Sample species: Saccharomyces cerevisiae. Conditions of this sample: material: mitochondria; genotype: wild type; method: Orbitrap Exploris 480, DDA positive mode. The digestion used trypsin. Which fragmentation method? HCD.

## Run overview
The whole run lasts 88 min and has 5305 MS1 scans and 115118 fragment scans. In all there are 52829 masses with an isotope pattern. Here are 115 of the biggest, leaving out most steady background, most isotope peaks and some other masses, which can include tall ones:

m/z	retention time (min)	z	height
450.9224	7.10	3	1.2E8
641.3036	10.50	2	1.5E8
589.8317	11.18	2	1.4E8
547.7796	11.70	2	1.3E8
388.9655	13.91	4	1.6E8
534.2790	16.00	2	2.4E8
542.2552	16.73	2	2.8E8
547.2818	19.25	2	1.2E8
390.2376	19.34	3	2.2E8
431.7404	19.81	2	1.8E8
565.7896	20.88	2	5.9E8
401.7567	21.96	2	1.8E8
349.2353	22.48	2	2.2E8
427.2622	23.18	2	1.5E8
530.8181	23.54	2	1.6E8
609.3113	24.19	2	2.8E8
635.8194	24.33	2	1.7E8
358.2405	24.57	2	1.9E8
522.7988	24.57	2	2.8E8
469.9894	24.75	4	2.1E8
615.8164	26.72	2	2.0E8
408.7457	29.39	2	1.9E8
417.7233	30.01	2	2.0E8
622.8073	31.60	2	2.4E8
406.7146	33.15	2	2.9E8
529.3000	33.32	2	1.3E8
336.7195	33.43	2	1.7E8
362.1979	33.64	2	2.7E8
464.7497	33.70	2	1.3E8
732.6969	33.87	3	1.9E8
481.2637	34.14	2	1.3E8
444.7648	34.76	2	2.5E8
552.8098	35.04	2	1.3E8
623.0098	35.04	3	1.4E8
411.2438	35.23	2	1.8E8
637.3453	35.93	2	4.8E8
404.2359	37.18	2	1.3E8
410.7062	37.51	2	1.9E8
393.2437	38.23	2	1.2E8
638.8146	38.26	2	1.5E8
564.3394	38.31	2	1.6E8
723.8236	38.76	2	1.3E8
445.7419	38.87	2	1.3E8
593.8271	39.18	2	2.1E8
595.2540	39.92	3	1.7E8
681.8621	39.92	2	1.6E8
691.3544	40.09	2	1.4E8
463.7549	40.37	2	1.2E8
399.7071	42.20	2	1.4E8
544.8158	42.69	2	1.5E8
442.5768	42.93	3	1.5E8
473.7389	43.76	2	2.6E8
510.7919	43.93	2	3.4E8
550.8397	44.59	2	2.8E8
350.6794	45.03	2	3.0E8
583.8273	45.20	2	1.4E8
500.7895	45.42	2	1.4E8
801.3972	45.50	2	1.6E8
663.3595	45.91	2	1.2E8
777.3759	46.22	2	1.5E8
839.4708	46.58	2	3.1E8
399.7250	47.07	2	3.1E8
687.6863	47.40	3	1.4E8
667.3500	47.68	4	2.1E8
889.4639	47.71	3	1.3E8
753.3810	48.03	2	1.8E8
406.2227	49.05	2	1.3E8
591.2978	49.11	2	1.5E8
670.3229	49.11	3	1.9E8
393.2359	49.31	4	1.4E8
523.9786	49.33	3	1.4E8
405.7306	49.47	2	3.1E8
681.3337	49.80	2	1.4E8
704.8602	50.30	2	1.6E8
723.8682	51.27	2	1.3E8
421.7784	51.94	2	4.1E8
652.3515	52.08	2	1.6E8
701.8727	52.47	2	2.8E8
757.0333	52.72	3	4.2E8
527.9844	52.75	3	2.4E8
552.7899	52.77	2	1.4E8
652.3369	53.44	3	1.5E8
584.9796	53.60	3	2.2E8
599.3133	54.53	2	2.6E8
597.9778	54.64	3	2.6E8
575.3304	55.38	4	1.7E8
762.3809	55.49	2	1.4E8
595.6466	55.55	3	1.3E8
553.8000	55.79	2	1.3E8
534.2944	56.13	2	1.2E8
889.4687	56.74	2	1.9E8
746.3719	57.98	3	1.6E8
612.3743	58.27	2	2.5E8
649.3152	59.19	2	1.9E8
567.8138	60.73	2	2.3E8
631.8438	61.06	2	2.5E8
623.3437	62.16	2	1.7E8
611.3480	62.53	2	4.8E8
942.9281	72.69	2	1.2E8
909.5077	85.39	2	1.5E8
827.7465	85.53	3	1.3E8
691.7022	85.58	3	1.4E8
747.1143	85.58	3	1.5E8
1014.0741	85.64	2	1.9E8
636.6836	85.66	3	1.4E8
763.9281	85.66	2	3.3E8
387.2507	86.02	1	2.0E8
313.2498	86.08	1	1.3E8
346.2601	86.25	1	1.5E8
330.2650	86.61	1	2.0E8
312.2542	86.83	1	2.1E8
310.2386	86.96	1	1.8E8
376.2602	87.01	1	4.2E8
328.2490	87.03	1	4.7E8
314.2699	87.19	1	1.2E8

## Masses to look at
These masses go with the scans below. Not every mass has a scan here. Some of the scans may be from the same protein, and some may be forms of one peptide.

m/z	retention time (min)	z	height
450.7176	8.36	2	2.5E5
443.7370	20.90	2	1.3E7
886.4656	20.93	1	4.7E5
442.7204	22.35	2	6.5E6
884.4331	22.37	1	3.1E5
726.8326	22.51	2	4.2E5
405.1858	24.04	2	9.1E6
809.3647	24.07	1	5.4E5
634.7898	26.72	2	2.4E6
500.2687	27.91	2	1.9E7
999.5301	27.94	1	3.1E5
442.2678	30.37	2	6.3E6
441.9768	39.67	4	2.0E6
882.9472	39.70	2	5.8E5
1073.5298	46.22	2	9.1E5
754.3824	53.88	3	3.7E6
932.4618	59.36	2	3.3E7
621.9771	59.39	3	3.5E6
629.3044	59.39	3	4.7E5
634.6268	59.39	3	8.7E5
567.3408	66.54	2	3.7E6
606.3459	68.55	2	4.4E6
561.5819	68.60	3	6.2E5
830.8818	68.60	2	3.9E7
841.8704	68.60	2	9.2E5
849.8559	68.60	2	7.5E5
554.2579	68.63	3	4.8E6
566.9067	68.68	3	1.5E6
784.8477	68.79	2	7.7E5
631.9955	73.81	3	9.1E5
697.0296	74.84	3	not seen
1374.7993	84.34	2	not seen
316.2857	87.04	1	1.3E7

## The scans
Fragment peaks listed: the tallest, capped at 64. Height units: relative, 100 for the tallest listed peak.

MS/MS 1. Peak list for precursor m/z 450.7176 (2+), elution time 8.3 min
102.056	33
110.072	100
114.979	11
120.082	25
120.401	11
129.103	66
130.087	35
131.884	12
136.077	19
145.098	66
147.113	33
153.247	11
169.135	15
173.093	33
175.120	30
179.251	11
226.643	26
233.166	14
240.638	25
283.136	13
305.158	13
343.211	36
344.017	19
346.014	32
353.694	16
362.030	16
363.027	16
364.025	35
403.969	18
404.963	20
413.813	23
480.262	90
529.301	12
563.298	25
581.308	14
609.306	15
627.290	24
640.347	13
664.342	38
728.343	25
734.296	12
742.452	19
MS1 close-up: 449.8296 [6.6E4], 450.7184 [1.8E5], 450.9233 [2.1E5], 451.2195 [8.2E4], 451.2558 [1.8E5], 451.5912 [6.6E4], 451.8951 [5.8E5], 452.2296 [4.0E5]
Fragment annotation: y1 (175.120) | y4 (480.262) | y5 (627.290) | y6 (728.343) | b2 (173.093) | y2-NH3 (305.158) | y5-CH4SO (563.298) | y6-CH4SO (664.342) | a2 (145.098) | immonium F (120.082)
Best match: TATM(ox)SAFR, 0.99

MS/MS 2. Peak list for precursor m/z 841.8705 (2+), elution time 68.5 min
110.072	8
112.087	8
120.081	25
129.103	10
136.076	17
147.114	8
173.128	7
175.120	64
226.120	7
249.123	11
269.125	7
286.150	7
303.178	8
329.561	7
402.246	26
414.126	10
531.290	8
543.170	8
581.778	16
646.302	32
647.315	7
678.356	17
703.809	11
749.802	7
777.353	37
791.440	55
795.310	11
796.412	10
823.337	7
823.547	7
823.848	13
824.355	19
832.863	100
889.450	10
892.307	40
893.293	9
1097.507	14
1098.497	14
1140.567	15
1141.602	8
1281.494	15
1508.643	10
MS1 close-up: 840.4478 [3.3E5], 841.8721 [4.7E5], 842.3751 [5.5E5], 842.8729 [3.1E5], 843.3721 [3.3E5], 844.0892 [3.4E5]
Fragment annotation: nothing assigned
Best match: none found

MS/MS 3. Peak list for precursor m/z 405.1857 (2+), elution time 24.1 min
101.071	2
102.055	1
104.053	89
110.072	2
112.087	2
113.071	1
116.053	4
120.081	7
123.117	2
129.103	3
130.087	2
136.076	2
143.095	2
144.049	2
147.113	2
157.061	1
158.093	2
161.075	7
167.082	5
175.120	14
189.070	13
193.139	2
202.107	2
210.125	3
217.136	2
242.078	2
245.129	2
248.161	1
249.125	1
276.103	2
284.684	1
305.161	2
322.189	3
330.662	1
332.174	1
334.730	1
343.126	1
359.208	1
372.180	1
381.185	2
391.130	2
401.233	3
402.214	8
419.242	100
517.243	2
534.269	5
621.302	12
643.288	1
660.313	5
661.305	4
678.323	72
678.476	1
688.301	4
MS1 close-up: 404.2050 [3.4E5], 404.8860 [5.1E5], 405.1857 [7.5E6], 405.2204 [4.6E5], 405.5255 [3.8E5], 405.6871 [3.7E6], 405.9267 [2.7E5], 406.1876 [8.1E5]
Fragment annotation: y1 (175.120) | y2 (322.189) | y3 (419.242) | y4 (534.269) | y5 (621.302) | y6 (678.323) | b2 (189.070) | b3 (276.103) | b4 (391.130) | y1-NH3 (158.093) | y2-NH3 (305.161) | y3-H2O (401.233) | y3-NH3 (402.214) | y4-NH3 (517.243) | y6-H2O (660.313) | y6-H2O++ (330.662) | a2 (161.075) | internal-PF-CO (217.136) | internal-PF (245.129) | immonium M (104.053) | immonium R-NH3 (112.087) | immonium F (120.081)
Best match: MGSDPFR, 0.99

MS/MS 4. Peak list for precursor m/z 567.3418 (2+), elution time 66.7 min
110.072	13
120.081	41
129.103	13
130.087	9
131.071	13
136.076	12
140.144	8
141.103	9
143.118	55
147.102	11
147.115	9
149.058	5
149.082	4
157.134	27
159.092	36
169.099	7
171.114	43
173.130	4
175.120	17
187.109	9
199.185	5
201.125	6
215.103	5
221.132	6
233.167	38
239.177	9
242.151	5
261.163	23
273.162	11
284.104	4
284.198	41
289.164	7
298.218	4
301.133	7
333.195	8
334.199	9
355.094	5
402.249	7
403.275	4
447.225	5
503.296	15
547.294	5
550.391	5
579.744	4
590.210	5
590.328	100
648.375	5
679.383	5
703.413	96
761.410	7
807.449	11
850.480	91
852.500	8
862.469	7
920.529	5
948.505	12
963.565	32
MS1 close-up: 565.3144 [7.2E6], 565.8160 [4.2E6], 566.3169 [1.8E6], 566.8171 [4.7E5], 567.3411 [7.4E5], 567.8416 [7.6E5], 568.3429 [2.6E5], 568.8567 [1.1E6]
Fragment annotation: y1 (175.120) | y2 (289.164) | y3 (402.249) | y4 (503.296) | y5 (590.328) | y6 (703.413) | y7 (850.480) | y8 (963.565) | b2 (171.114) | b3 (284.198) | a2 (143.118) | internal-LS-CO (173.130) | internal-LS (201.125) | internal-LF-CO (233.167) | internal-LF (261.163) | immonium F (120.081)
Best match: GILFLSTINR, 0.99

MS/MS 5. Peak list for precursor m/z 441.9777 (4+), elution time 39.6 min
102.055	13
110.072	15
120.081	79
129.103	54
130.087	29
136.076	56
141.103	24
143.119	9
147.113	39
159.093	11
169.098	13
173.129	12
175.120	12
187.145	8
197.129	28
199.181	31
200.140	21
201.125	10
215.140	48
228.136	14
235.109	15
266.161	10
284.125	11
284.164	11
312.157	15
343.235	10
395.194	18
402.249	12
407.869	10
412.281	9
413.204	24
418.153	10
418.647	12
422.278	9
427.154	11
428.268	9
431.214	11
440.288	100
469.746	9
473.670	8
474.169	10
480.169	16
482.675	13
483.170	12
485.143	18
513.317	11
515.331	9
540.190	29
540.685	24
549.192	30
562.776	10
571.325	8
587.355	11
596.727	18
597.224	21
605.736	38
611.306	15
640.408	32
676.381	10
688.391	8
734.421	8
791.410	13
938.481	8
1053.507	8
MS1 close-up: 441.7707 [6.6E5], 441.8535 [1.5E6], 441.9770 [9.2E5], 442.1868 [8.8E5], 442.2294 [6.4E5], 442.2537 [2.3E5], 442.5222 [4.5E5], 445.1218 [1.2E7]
Fragment annotation: y1 (147.113) | y4 (513.317) | y5 (676.381) | y6 (791.410) | y7 (938.481) | y7++ (469.746) | y8 (1053.507) | y9++ (562.776) | y10++ (611.306) | y10+++ (407.869) | b4 (431.214) | y1-H2O (129.103) | y1-NH3 (130.087) | b3-H2O (312.157) | b4-H2O (413.204) | a1 (102.055) | internal-PAD (284.125) | immonium H (110.072) | immonium F (120.081) | immonium Y (136.076)
Best match: ESITIPADFDYTHKK, 0.99

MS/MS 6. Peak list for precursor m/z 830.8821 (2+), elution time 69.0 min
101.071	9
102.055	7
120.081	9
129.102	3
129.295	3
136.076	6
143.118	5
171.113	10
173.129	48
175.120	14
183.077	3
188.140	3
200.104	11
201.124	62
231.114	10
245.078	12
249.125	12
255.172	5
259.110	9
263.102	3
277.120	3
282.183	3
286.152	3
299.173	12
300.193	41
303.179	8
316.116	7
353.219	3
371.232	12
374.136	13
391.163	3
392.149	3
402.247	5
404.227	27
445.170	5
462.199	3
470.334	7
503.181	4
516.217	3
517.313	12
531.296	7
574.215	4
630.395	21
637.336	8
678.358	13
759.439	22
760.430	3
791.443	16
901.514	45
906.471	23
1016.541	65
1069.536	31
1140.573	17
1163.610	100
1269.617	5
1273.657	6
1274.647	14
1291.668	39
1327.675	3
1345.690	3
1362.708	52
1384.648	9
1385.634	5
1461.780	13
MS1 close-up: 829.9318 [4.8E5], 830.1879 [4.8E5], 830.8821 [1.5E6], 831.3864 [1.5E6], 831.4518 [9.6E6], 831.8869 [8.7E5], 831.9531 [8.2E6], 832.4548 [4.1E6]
Fragment annotation: y1 (175.120) | y2 (303.179) | y3 (402.247) | y4 (531.296) | y5 (678.358) | y6 (791.443) | y7 (906.471) | y8 (1069.536) | y9 (1140.573) | y10 (1269.617) | y11 (1384.648) | b2 (277.120) | b3 (392.149) | y2-NH3 (286.152) | b2-H2O (259.110) | b3-H2O (374.136) | b4-H2O (503.181) | b5-H2O (574.215) | a1 (102.055) | a2 (249.125) | internal-DEA (316.116) | immonium Q (101.071) | immonium F (120.081) | immonium Y (136.076)
Best match: EFDEAYDLFEVQR, 0.99

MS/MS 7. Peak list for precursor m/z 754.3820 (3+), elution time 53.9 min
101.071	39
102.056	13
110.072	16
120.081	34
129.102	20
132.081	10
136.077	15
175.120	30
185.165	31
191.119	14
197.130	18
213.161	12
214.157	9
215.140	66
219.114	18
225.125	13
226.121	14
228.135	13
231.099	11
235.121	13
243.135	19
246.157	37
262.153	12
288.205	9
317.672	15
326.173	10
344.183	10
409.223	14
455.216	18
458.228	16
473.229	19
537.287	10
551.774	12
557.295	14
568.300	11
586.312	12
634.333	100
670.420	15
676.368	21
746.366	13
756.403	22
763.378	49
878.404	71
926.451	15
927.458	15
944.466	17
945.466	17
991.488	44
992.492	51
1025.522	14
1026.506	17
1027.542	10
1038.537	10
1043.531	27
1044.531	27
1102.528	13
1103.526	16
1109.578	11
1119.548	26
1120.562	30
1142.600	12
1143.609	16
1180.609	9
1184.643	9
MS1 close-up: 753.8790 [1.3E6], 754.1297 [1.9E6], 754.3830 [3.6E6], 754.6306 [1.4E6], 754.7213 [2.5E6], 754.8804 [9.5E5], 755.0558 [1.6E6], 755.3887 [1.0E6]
Fragment annotation: y1 (175.120) | y2 (262.153) | y3 (409.223) | y4 (537.287) | y5 (634.333) | y5++ (317.672) | y6 (763.378) | y7 (878.404) | y8 (991.488) | y9 (1119.548) | b2 (243.135) | b3 (344.183) | b4 (473.229) | b5 (586.312) | b8 (944.466) | b9 (1043.531) | b10 (1142.600) | y9-NH3 (1102.528) | b2-H2O (225.125) | b3-H2O (326.173) | b4-H2O (455.216) | b5-H2O (568.300) | b8-H2O (926.451) | b9-H2O (1025.522) | b9-NH3 (1026.506) | a1 (102.056) | a2 (215.140) | internal-PQ (226.121) | internal-VQ (228.135) | internal-TE (231.099) | internal-KDDV (458.228) | immonium Q (101.071) | immonium F (120.081) | b8-H2O 13C (927.458) | b8 13C (945.466) | y8 13C (992.492) | b9 13C (1044.531) | y9-NH3 13C (1103.526) | b10 13C (1143.609)
Best match: ELTEIKDDVVQLDEPQFSR, 0.99

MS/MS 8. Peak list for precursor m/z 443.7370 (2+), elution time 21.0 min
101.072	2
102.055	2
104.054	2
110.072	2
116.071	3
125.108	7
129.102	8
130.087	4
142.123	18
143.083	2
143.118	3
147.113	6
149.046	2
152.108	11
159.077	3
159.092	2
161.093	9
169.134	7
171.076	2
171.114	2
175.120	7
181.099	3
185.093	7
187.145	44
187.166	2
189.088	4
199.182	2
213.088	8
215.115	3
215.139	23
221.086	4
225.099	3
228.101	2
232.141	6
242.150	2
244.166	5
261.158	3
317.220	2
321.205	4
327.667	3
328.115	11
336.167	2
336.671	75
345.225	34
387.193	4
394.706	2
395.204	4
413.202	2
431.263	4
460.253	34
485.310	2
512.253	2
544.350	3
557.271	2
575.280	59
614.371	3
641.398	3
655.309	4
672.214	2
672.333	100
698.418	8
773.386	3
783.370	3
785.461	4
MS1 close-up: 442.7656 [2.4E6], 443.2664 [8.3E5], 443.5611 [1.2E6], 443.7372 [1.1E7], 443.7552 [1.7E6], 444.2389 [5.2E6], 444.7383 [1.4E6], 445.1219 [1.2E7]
Fragment annotation: y1 (175.120) | y2 (232.141) | y3 (345.225) | y4 (460.253) | y5 (575.280) | y6 (672.333) | y6++ (336.671) | y7 (773.386) | y7++ (387.193) | b2 (215.139) | y2-NH3 (215.115) | y5-H2O (557.271) | y6-NH3 (655.309) | y6-H2O++ (327.667) | a2 (187.145) | internal-IG-CO (143.118) | internal-IG (171.114) | internal-PD-CO (185.093) | internal-PD (213.088) | internal-PDD (328.115)
Best match: LTPDDIGR, 0.99
Looks chimeric with: TSGPLGLNK/2 at m/z 443.76, with y1 (147.113) | b2 (189.088) | y2 (261.158) | y4 (431.263) | y5 (544.350) | y6 (641.398) | y7 (698.418)

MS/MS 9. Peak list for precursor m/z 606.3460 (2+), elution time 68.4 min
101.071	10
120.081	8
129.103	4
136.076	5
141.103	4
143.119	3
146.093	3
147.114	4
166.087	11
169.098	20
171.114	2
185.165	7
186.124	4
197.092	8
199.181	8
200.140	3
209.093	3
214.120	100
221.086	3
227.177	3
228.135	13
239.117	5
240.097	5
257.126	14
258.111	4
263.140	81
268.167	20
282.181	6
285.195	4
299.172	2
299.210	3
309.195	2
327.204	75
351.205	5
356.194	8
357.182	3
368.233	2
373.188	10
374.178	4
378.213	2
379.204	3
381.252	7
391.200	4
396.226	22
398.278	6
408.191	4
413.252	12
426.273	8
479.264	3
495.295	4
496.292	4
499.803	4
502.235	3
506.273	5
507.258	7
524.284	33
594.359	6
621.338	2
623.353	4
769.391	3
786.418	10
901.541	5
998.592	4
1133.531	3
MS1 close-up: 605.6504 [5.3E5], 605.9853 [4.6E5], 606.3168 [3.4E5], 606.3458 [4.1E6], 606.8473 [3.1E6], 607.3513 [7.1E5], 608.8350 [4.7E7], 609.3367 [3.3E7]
Fragment annotation: y1 (166.087) | y2 (263.140) | y3 (391.200) | y7 (786.418) | b2 (214.120) | b3 (327.204) | b4 (426.273) | b6 (594.359) | y3-H2O (373.188) | y4-NH3 (502.235) | y7-NH3 (769.391) | b2-NH3 (197.092) | b3-H2O (309.195) | a2 (186.124) | a3 (299.210) | a4 (398.278) | internal-PA-CO (141.103) | internal-AV-CO (143.119) | internal-PA (169.098) | internal-AV (171.114) | internal-NL-CO (200.140) | internal-NL (228.135) | internal-QQ (257.126) | internal-VPA (268.167) | internal-AVQ (299.172) | internal-VQQ (356.194) | internal-LVPA (381.252) | internal-PAVQ (396.226) | internal-PAVQQ (524.284) | internal-PAVQQP (621.338) | immonium Q (101.071) | immonium F (120.081)
Best match: VNLVPAVQQPF, 0.99

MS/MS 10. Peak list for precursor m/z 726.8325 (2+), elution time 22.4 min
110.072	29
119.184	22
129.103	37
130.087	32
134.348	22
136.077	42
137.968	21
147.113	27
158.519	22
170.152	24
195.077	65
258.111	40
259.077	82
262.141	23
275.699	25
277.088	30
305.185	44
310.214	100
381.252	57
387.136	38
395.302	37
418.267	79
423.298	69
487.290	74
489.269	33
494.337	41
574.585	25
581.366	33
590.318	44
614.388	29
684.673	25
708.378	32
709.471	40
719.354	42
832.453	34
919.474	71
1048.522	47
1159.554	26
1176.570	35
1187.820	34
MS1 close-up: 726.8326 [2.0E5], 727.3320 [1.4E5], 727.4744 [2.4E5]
Fragment annotation: y1 (147.113) | y2 (262.141) | y4 (489.269) | y5 (590.318) | y6 (719.354) | y7 (832.453) | y8 (919.474) | y9 (1048.522) | y10 (1176.570) | b2 (277.088) | y1-H2O (129.103) | y1-NH3 (130.087) | y10-NH3 (1159.554) | b2-H2O (259.077) | b3-H2O (387.136)
Best match: EM(ox)QESIETNLDK, 0.99

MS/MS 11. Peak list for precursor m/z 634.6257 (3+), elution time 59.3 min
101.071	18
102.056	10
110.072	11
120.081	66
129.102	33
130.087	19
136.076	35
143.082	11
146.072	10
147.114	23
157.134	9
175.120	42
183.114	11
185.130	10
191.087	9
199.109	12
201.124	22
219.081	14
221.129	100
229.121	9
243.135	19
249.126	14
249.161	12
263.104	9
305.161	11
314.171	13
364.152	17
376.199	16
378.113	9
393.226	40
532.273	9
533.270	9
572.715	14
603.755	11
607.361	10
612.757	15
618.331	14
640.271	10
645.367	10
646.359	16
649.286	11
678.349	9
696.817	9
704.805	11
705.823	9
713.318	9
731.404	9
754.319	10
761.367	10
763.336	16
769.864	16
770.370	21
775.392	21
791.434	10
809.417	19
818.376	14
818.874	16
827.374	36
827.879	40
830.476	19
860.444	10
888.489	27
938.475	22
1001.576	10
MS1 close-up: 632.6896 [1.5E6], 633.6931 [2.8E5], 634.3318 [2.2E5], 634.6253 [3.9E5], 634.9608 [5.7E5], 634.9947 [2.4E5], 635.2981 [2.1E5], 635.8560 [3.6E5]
Fragment annotation: y1 (147.114) | y5 (532.273) | y6 (645.367) | y12++ (649.286) | y13++ (713.318) | y14++ (769.864) | y15++ (827.374) | b2 (249.126) | b3 (364.152) | y1-H2O (129.102) | y1-NH3 (130.087) | y6-H2O++ (314.171) | y13-NH3++ (704.805) | y15-H2O++ (818.376) | y15-NH3++ (818.874) | a2 (221.129) | immonium Q (101.071) | immonium E (102.056) | immonium F (120.081) | y14++ 13C (770.370) | y15++ 13C (827.879)
Best match: TFDLQSDANNILAQGEK with a calcium ion in place of two protons (+37.947 Da); the site is not settled, 0.40

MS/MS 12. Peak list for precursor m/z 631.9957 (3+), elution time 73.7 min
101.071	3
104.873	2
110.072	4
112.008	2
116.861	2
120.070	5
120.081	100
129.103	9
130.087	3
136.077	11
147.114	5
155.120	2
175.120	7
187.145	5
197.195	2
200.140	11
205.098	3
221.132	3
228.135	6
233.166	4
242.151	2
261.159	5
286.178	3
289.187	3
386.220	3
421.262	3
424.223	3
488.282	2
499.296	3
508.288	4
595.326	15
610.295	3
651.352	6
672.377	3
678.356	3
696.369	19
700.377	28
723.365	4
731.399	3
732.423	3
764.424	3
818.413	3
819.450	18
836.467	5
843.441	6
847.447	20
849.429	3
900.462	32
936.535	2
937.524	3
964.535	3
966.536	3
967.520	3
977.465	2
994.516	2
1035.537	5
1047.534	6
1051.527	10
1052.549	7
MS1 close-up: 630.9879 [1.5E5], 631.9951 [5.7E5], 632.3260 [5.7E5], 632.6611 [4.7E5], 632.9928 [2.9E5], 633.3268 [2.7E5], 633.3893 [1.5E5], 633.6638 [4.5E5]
Fragment annotation: y1 (175.120) | y3 (421.262) | y4 (508.288) | y5 (595.326) | y6 (696.369) | y7 (843.441) | y8 (900.462) | y9 (1047.534) | b3 (386.220) | b4 (499.296) | b6 (700.377) | b7 (847.447) | b7++ (424.223) | b8 (994.516) | b9 (1051.527) | y6-H2O (678.356) | a6 (672.377) | a7 (819.450) | internal-FG (205.098) | immonium Q (101.071) | immonium F (120.081)
Best match: RQTISNFFGFTSSFVR, 0.99

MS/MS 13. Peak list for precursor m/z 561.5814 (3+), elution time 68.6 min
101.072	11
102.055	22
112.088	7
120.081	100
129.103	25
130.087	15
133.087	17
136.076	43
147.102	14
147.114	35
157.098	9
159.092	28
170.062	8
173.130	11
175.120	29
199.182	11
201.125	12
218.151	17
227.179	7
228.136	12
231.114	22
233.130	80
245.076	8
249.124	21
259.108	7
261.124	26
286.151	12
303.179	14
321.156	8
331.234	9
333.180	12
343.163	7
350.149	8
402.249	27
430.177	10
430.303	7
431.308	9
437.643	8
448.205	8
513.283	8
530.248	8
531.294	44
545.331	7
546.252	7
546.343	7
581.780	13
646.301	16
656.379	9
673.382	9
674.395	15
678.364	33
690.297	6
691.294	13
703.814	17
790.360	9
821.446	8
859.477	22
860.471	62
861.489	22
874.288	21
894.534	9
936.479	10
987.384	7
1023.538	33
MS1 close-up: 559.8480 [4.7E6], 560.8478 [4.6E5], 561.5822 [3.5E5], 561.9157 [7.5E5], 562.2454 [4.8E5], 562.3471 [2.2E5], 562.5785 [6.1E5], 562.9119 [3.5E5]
Relative to scan 6, the neutral mass is about 21.97 Da heavier. The peaks in common include scan 6's y1, y2, y3, y4 and y5.
Fragment annotation: y1 (175.120) | y2 (303.179) | y3 (402.249) | y4 (531.294) | y5 (678.364) | y8++ (546.252) | y9++ (581.780) | y10++ (646.301) | y11++ (703.814) | y2-NH3 (286.151) | y4-H2O (513.283) | b2-H2O (259.108) | b7-H2O (874.288) | b8-H2O (987.384) | a1 (102.055) | a2 (249.124) | immonium Q (101.072) | immonium R-NH3 (112.088) | immonium F (120.081) | immonium Y (136.076)
Best match: EFDEAYDLFEVQR, carrying a sodium ion in place of a proton (+21.982 Da) at an undetermined site, 0.90

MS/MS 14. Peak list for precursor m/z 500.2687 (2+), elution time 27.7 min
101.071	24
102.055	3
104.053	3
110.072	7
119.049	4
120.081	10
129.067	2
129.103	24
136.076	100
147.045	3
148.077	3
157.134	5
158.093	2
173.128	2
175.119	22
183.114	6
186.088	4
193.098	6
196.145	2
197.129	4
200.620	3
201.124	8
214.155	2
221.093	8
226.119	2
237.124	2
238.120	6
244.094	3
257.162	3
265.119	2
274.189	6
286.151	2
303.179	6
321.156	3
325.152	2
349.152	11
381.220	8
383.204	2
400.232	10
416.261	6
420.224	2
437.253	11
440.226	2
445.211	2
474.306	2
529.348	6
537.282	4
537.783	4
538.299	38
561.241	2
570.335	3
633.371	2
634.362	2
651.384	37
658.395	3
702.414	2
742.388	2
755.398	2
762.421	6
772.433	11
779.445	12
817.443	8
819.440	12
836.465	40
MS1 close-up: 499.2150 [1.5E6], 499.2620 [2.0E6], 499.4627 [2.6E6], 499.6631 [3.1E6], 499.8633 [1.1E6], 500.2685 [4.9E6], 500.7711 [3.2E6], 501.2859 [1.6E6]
Fragment annotation: y1 (175.119) | y2 (274.189) | y3 (437.253) | y4 (538.299) | y5 (651.384) | y6 (779.445) | y7 (836.465) | b2 (221.093) | b3 (349.152) | y1-NH3 (158.093) | y2-NH3 (257.162) | y3-NH3 (420.224) | y5-H2O (633.371) | y5-NH3 (634.362) | y6-NH3 (762.421) | y6-H2O++ (381.220) | y7-NH3 (819.440) | b4-NH3 (445.211) | a2 (193.098) | a3 (321.156) | internal-GQ (186.088) | internal-TY-CO (237.124) | internal-TY (265.119) | immonium Q (101.071) | immonium Y (136.076)
Best match: YGQLTYVR, 0.99

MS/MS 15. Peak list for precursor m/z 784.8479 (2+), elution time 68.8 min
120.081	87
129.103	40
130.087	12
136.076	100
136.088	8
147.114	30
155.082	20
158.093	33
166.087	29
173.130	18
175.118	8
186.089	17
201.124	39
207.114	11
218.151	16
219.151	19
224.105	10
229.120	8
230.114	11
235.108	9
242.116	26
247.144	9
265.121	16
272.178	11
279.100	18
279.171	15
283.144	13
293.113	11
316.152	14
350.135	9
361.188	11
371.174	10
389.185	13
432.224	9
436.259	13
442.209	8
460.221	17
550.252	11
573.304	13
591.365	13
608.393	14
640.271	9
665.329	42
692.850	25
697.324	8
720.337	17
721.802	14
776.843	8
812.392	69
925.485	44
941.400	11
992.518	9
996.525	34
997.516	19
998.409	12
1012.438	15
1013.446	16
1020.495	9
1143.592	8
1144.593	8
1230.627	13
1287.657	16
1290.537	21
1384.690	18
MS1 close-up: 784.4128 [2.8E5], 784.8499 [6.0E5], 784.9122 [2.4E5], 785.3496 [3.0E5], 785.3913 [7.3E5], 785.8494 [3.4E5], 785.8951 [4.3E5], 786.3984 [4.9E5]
Fragment annotation: y1 (166.087) | y2 (279.171) | b2 (293.113) | b4 (550.252) | b5 (697.324) | b7 (941.400) | b8 (1012.438) | b10 (1290.537) | a2 (265.121) | internal-AYD (350.135) | immonium F (120.081) | immonium Y (136.076) | b8 13C (1013.446)
Best match: YEKEFDEAYDLF, 0.90

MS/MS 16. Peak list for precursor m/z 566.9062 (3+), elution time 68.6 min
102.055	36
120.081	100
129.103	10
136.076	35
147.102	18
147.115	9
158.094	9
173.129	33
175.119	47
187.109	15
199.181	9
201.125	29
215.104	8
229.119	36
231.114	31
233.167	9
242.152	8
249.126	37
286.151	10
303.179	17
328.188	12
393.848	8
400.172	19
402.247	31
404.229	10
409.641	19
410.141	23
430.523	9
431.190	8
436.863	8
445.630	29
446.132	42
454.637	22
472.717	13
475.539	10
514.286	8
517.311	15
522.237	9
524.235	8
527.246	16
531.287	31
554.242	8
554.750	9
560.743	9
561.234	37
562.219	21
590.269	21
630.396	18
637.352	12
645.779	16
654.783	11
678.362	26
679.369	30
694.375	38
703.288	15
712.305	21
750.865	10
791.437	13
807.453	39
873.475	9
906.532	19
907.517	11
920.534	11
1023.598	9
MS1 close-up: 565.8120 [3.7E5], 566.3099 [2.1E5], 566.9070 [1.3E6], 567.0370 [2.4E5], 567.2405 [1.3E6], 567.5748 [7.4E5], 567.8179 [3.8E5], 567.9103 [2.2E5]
Against scan 6, this peptide measures about 37.95 Da heavier. The peaks in common include scan 6's y1, y2, y3, y4, y5 and y6.
Fragment annotation: y1 (175.119) | y2 (303.179) | y3 (402.247) | y4 (531.287) | y5 (678.362) | y6 (791.437) | y7++ (472.717) | y8++ (554.242) | y1-NH3 (158.094) | y2-NH3 (286.151) | y10-NH3++ (645.779) | y11-NH3++ (703.288) | a1 (102.055) | a2 (249.126) | parent-NH3+++ (561.234) | immonium F (120.081) | immonium Y (136.076)
Best match: EFDEAYDLFEVQR plus a calcium ion in place of two protons (+37.947 Da), site not determined, 0.90

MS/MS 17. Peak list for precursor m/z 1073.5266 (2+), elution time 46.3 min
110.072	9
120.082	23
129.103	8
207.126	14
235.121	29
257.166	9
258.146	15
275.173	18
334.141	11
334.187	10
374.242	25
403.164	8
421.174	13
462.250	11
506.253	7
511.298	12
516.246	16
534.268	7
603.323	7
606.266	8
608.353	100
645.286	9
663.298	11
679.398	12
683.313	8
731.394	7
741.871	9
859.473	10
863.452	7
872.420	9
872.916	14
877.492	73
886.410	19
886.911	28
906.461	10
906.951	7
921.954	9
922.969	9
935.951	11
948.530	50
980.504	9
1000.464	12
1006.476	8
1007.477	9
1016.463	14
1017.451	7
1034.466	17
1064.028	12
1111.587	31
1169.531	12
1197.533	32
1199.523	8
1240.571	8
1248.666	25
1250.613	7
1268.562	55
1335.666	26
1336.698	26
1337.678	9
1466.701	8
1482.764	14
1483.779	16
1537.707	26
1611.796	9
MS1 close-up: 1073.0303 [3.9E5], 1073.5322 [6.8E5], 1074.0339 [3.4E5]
Fragment annotation: y2 (275.173) | y3 (374.242) | y4 (511.298) | y5 (608.353) | y6 (679.398) | y8 (877.492) | y9 (948.530) | y10 (1111.587) | y11 (1248.666) | y12 (1335.666) | y13 (1482.764) | y13++ (741.871) | y14 (1611.796) | y16++ (906.461) | b3 (334.141) | b4 (421.174) | b6 (663.298) | b9 (1034.466) | b10 (1197.533) | b11 (1268.562) | b12++ (683.313) | b14 (1537.707) | b16++ (886.410) | b17++ (935.951) | y1-H2O (129.103) | y2-NH3 (258.146) | y8-H2O (859.473) | b4-H2O (403.164) | b5-H2O (516.246) | b6-H2O (645.286) | b9-H2O (1016.463) | a10 (1169.531) | a11 (1240.571) | parent-H2O++ (1064.028) | internal-PH-CO (207.126) | internal-PH (235.121) | internal-PHV (334.187) | internal-PHVQ (462.250) | internal-PTAPHV (603.323) | immonium H (110.072) | immonium F (120.082) | b16++ 13C (886.911) | y13 13C (1483.779)
Best match: GEFSLEFSHYAPTAPHVQK isolated at M+1, 0.99

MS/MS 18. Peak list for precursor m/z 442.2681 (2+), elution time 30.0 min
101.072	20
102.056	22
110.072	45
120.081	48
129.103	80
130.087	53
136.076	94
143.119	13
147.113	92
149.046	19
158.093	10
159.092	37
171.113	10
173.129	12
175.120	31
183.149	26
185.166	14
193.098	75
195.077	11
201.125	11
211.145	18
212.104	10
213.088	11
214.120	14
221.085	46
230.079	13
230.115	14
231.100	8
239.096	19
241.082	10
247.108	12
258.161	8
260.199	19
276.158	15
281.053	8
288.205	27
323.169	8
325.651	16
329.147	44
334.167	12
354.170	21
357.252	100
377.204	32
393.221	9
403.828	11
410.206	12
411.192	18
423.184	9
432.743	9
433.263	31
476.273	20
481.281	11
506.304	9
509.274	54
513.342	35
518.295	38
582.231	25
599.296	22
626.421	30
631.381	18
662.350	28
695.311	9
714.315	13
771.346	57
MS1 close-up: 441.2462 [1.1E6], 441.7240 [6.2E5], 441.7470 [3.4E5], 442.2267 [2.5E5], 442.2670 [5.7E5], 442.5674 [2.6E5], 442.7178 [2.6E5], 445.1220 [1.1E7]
Fragment annotation: y1 (147.113) | y2 (260.199) | y3 (357.252) | y5 (513.342) | y6 (626.421) | y1-H2O (129.103) | y1-NH3 (130.087) | b2-NH3 (241.082) | b3-NH3 (354.170) | b4-H2O (410.206) | b4-NH3 (411.192) | b5-H2O (509.274) | a1 (101.072) | a2 (230.115) | parent-H2O++ (433.263) | immonium E (102.056)
Best match: QELGVPLK, 0.99

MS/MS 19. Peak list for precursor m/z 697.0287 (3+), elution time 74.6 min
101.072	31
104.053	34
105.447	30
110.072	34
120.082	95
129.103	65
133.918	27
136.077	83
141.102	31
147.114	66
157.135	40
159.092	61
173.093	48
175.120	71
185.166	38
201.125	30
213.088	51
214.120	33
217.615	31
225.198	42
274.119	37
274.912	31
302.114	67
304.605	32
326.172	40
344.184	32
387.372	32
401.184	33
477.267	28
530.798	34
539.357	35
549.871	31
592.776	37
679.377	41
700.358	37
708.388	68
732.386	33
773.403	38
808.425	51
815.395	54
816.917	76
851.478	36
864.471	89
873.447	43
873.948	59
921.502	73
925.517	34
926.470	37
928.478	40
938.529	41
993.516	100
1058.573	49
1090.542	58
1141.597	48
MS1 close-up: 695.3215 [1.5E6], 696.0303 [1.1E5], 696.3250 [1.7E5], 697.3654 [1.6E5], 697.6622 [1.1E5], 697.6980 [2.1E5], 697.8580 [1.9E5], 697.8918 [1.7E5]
Fragment annotation: y1 (175.120) | y5 (679.377) | y6 (808.425) | y7 (921.502) | y8 (1058.573) | y13++ (773.403) | y14++ (816.917) | y15++ (873.447) | b3 (344.184) | b2-H2O (213.088) | b3-H2O (326.172) | immonium M (104.053) | immonium H (110.072) | immonium Y (136.077) | y15++ 13C (873.948)
Best match: ETIISGMGELHLEIYVER, 0.90

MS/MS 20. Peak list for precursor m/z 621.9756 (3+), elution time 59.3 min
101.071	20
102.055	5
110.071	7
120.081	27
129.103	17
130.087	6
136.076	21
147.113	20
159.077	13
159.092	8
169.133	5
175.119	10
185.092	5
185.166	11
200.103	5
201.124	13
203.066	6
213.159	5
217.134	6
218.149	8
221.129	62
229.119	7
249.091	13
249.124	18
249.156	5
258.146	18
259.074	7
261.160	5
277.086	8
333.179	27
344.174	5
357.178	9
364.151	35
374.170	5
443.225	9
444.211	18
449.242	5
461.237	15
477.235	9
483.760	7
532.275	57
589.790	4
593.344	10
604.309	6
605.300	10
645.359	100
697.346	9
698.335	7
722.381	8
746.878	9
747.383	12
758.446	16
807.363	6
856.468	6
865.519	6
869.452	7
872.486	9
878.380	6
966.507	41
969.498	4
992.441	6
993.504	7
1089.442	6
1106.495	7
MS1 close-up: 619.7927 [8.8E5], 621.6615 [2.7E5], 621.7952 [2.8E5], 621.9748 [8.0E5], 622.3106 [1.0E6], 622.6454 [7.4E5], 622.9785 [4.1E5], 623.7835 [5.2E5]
Fragment annotation: y1 (147.113) | y3 (333.179) | y4 (461.237) | y5 (532.275) | y6 (645.359) | y7 (758.446) | y8 (872.486) | b2 (249.124) | b3 (364.151) | b4 (477.235) | b5 (605.300) | b7 (807.363) | b8 (878.380) | b9 (992.441) | y1-H2O (129.103) | y1-NH3 (130.087) | y2-H2O (258.146) | y4-H2O (443.225) | y4-NH3 (444.211) | y9-NH3 (969.498) | b10-NH3 (1089.442) | a2 (221.129) | a4 (449.242) | internal-AQ (200.103) | internal-DL-CO (201.124) | internal-SD (203.066) | internal-DL (229.119) | internal-DLQ (357.178) | immonium Q (101.071) | immonium E (102.055) | immonium F (120.081)
Best match: TFDLQSDANNILAQGEK, 0.99
Looks chimeric with: M(ox)EPFEFTLGR/2 at m/z 621.80, with y1 (175.119) | b2 (277.086) | y5 (593.344) | y6 (722.381) | y7 (869.452) | y8 (966.507)

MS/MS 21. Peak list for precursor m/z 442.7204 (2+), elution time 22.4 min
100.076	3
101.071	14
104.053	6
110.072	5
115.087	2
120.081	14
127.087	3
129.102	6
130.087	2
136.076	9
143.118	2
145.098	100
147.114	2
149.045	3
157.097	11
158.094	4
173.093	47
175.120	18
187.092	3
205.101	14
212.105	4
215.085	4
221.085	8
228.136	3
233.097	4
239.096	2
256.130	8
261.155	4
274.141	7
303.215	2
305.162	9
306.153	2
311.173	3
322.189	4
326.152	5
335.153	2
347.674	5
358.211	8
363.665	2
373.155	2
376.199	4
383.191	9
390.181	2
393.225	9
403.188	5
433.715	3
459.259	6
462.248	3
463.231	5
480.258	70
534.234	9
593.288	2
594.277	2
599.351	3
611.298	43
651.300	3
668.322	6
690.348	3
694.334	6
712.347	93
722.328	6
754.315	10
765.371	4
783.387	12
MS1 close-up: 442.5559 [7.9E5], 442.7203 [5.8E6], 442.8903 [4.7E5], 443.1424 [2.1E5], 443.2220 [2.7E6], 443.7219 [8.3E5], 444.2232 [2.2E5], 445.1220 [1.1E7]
Against scan 1, this peptide measures about 15.99 Da lighter. Shared peaks include scan 1's b2, y1 and y4. Moved by the same mass: that scan's y5 to 611.298, y6 to 712.347.
Fragment annotation: y1 (175.120) | y2 (322.189) | y3 (393.225) | y4 (480.258) | y5 (611.298) | y5++ (306.153) | y6 (712.347) | y7 (783.387) | b2 (173.093) | b3 (274.141) | y1-NH3 (158.094) | y2-NH3 (305.162) | y3-NH3 (376.199) | y4-H2O (462.248) | y4-NH3 (463.231) | y5-H2O (593.288) | y5-NH3 (594.277) | y6-H2O (694.334) | y6-H2O++ (347.674) | y7-H2O (765.371) | y7-H2O++ (383.191) | b3-H2O (256.130) | a2 (145.098) | parent-H2O++ (433.715) | internal-TM-CO (205.101) | internal-TM-H2O (215.085) | internal-TM (233.097) | immonium M (104.053) | immonium F (120.081)
Best match: TATMSAFR, 0.99

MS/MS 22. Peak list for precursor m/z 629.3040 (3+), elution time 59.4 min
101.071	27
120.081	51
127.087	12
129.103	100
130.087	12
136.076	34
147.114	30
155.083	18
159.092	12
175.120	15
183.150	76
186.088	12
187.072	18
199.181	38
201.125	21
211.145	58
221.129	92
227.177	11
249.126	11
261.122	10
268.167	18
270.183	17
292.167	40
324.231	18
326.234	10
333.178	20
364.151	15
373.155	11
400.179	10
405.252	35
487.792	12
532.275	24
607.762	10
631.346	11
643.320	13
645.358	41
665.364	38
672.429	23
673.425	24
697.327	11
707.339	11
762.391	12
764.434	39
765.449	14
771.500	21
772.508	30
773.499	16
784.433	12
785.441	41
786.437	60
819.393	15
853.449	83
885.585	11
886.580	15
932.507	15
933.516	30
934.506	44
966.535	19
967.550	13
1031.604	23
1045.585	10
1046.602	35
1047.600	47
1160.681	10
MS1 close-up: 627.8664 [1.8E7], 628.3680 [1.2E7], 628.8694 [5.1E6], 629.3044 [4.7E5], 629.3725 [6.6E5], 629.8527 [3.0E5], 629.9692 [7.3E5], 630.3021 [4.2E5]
Fragment annotation: y1 (147.114) | y3 (333.178) | y5 (532.275) | y6 (645.358) | y15++ (819.393) | b2 (249.126) | b3 (364.151) | y1-H2O (129.103) | y1-NH3 (130.087) | a2 (221.129) | immonium Q (101.071) | immonium F (120.081)
Best match: TFDLQSDANNILAQGEK with a sodium ion in place of a proton (+21.982 Da) (unlocalised), 0.40

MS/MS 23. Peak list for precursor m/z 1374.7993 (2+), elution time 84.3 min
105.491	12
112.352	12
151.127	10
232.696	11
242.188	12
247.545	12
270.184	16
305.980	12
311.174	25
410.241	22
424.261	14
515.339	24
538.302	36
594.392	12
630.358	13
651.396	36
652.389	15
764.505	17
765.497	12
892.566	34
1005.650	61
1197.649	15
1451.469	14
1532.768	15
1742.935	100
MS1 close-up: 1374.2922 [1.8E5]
Fragment annotation: y5 (630.358) | y17 (1742.935) | b2 (242.188) | b8 (764.505) | b9 (892.566) | b10 (1005.650) | internal-PAAA (311.174) | internal-PAAAV (410.241) | internal-PAAAVQ (538.302)
Best match: LKIPAAAVQIPIGSESSLSGVVDLINR isolated at M+1, 0.90

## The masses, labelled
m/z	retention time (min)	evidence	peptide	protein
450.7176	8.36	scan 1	TATM(ox)SAFR	MEF1
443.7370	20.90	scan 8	LTPDDIGR	MEF1
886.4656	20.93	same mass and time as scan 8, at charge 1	LTPDDIGR	MEF1
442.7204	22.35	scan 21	TATMSAFR	MEF1
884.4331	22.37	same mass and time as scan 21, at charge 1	TATMSAFR	MEF1
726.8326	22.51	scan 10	EM(ox)QESIETNLDK	COQ3
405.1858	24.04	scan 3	MGSDPFR	MEF1
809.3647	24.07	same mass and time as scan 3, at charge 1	MGSDPFR	MEF1
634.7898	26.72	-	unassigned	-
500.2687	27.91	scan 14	YGQLTYVR	MEF1
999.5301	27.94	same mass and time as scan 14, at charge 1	YGQLTYVR	MEF1
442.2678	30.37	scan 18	QELGVPLK	COX6
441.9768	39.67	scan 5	ESITIPADFDYTHKK	MEF1
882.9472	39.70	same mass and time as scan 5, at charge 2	ESITIPADFDYTHKK	MEF1
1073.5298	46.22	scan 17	GEFSLEFSHYAPTAPHVQK isolated at M+1	MEF1
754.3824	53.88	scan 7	ELTEIKDDVVQLDEPQFSR	TOM22
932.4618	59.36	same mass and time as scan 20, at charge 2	TFDLQSDANNILAQGEK	TOM22
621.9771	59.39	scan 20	TFDLQSDANNILAQGEK	TOM22
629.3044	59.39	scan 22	TFDLQSDANNILAQGEK + a sodium ion in place of a proton (+21.982 Da) (site open) (only a guess)	TOM22, if the peptide is right
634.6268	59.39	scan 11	TFDLQSDANNILAQGEK and a calcium ion in place of two protons (+37.947 Da), position not fixed by the fragments (only a guess)	TOM22, if the peptide is right
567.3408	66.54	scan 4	GILFLSTINR	COQ3
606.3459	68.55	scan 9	VNLVPAVQQPF	MEF1
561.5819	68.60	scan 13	EFDEAYDLFEVQR + a sodium ion in place of a proton (+21.982 Da) (site open)	COX6
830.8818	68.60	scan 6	EFDEAYDLFEVQR	COX6
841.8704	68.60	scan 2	unassigned	-
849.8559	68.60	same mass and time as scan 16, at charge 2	EFDEAYDLFEVQR with a calcium ion in place of two protons (+37.947 Da) (unlocalised)	COX6
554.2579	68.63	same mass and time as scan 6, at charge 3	EFDEAYDLFEVQR	COX6
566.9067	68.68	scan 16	EFDEAYDLFEVQR with a calcium ion in place of two protons (+37.947 Da) (unlocalised)	COX6
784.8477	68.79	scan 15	YEKEFDEAYDLF	COX6
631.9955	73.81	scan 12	RQTISNFFGFTSSFVR	TOM22
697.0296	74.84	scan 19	ETIISGMGELHLEIYVER	MEF1
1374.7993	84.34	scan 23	LKIPAAAVQIPIGSESSLSGVVDLINR isolated at M+1	MEF1
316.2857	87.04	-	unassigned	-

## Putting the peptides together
- Scans 1, 3, 5, 8, 9, 14, 17, 19, 21 and 23: 9 peptides of Elongation factor G, mitochondrial (MEF1, P25039). These scans cover residues 59-66, 207-213, 222-248, 365-375, 387-394, 510-527, 547-561, 647-654 and 730-748 of its 761 residues.
- Scans 4 and 10: 2 peptides of Ubiquinone biosynthesis O-methyltransferase, mitochondrial (COQ3, P27680). These scans cover residues 109-120 and 221-230 of its 312 residues.
- Scans 6, 13, 15, 16 and 18: 3 peptides of Cytochrome c oxidase subunit 6, mitochondrial (COX6, P00427). These scans cover residues 56-71 and 133-140 of its 148 residues.
- Scans 7, 12 and 20: 3 peptides of Mitochondrial import receptor subunit TOM22 (TOM22, P49334). These scans cover residues 3-21, 74-89 and 129-145 of its 152 residues. Scans 11 and 22 may belong here too.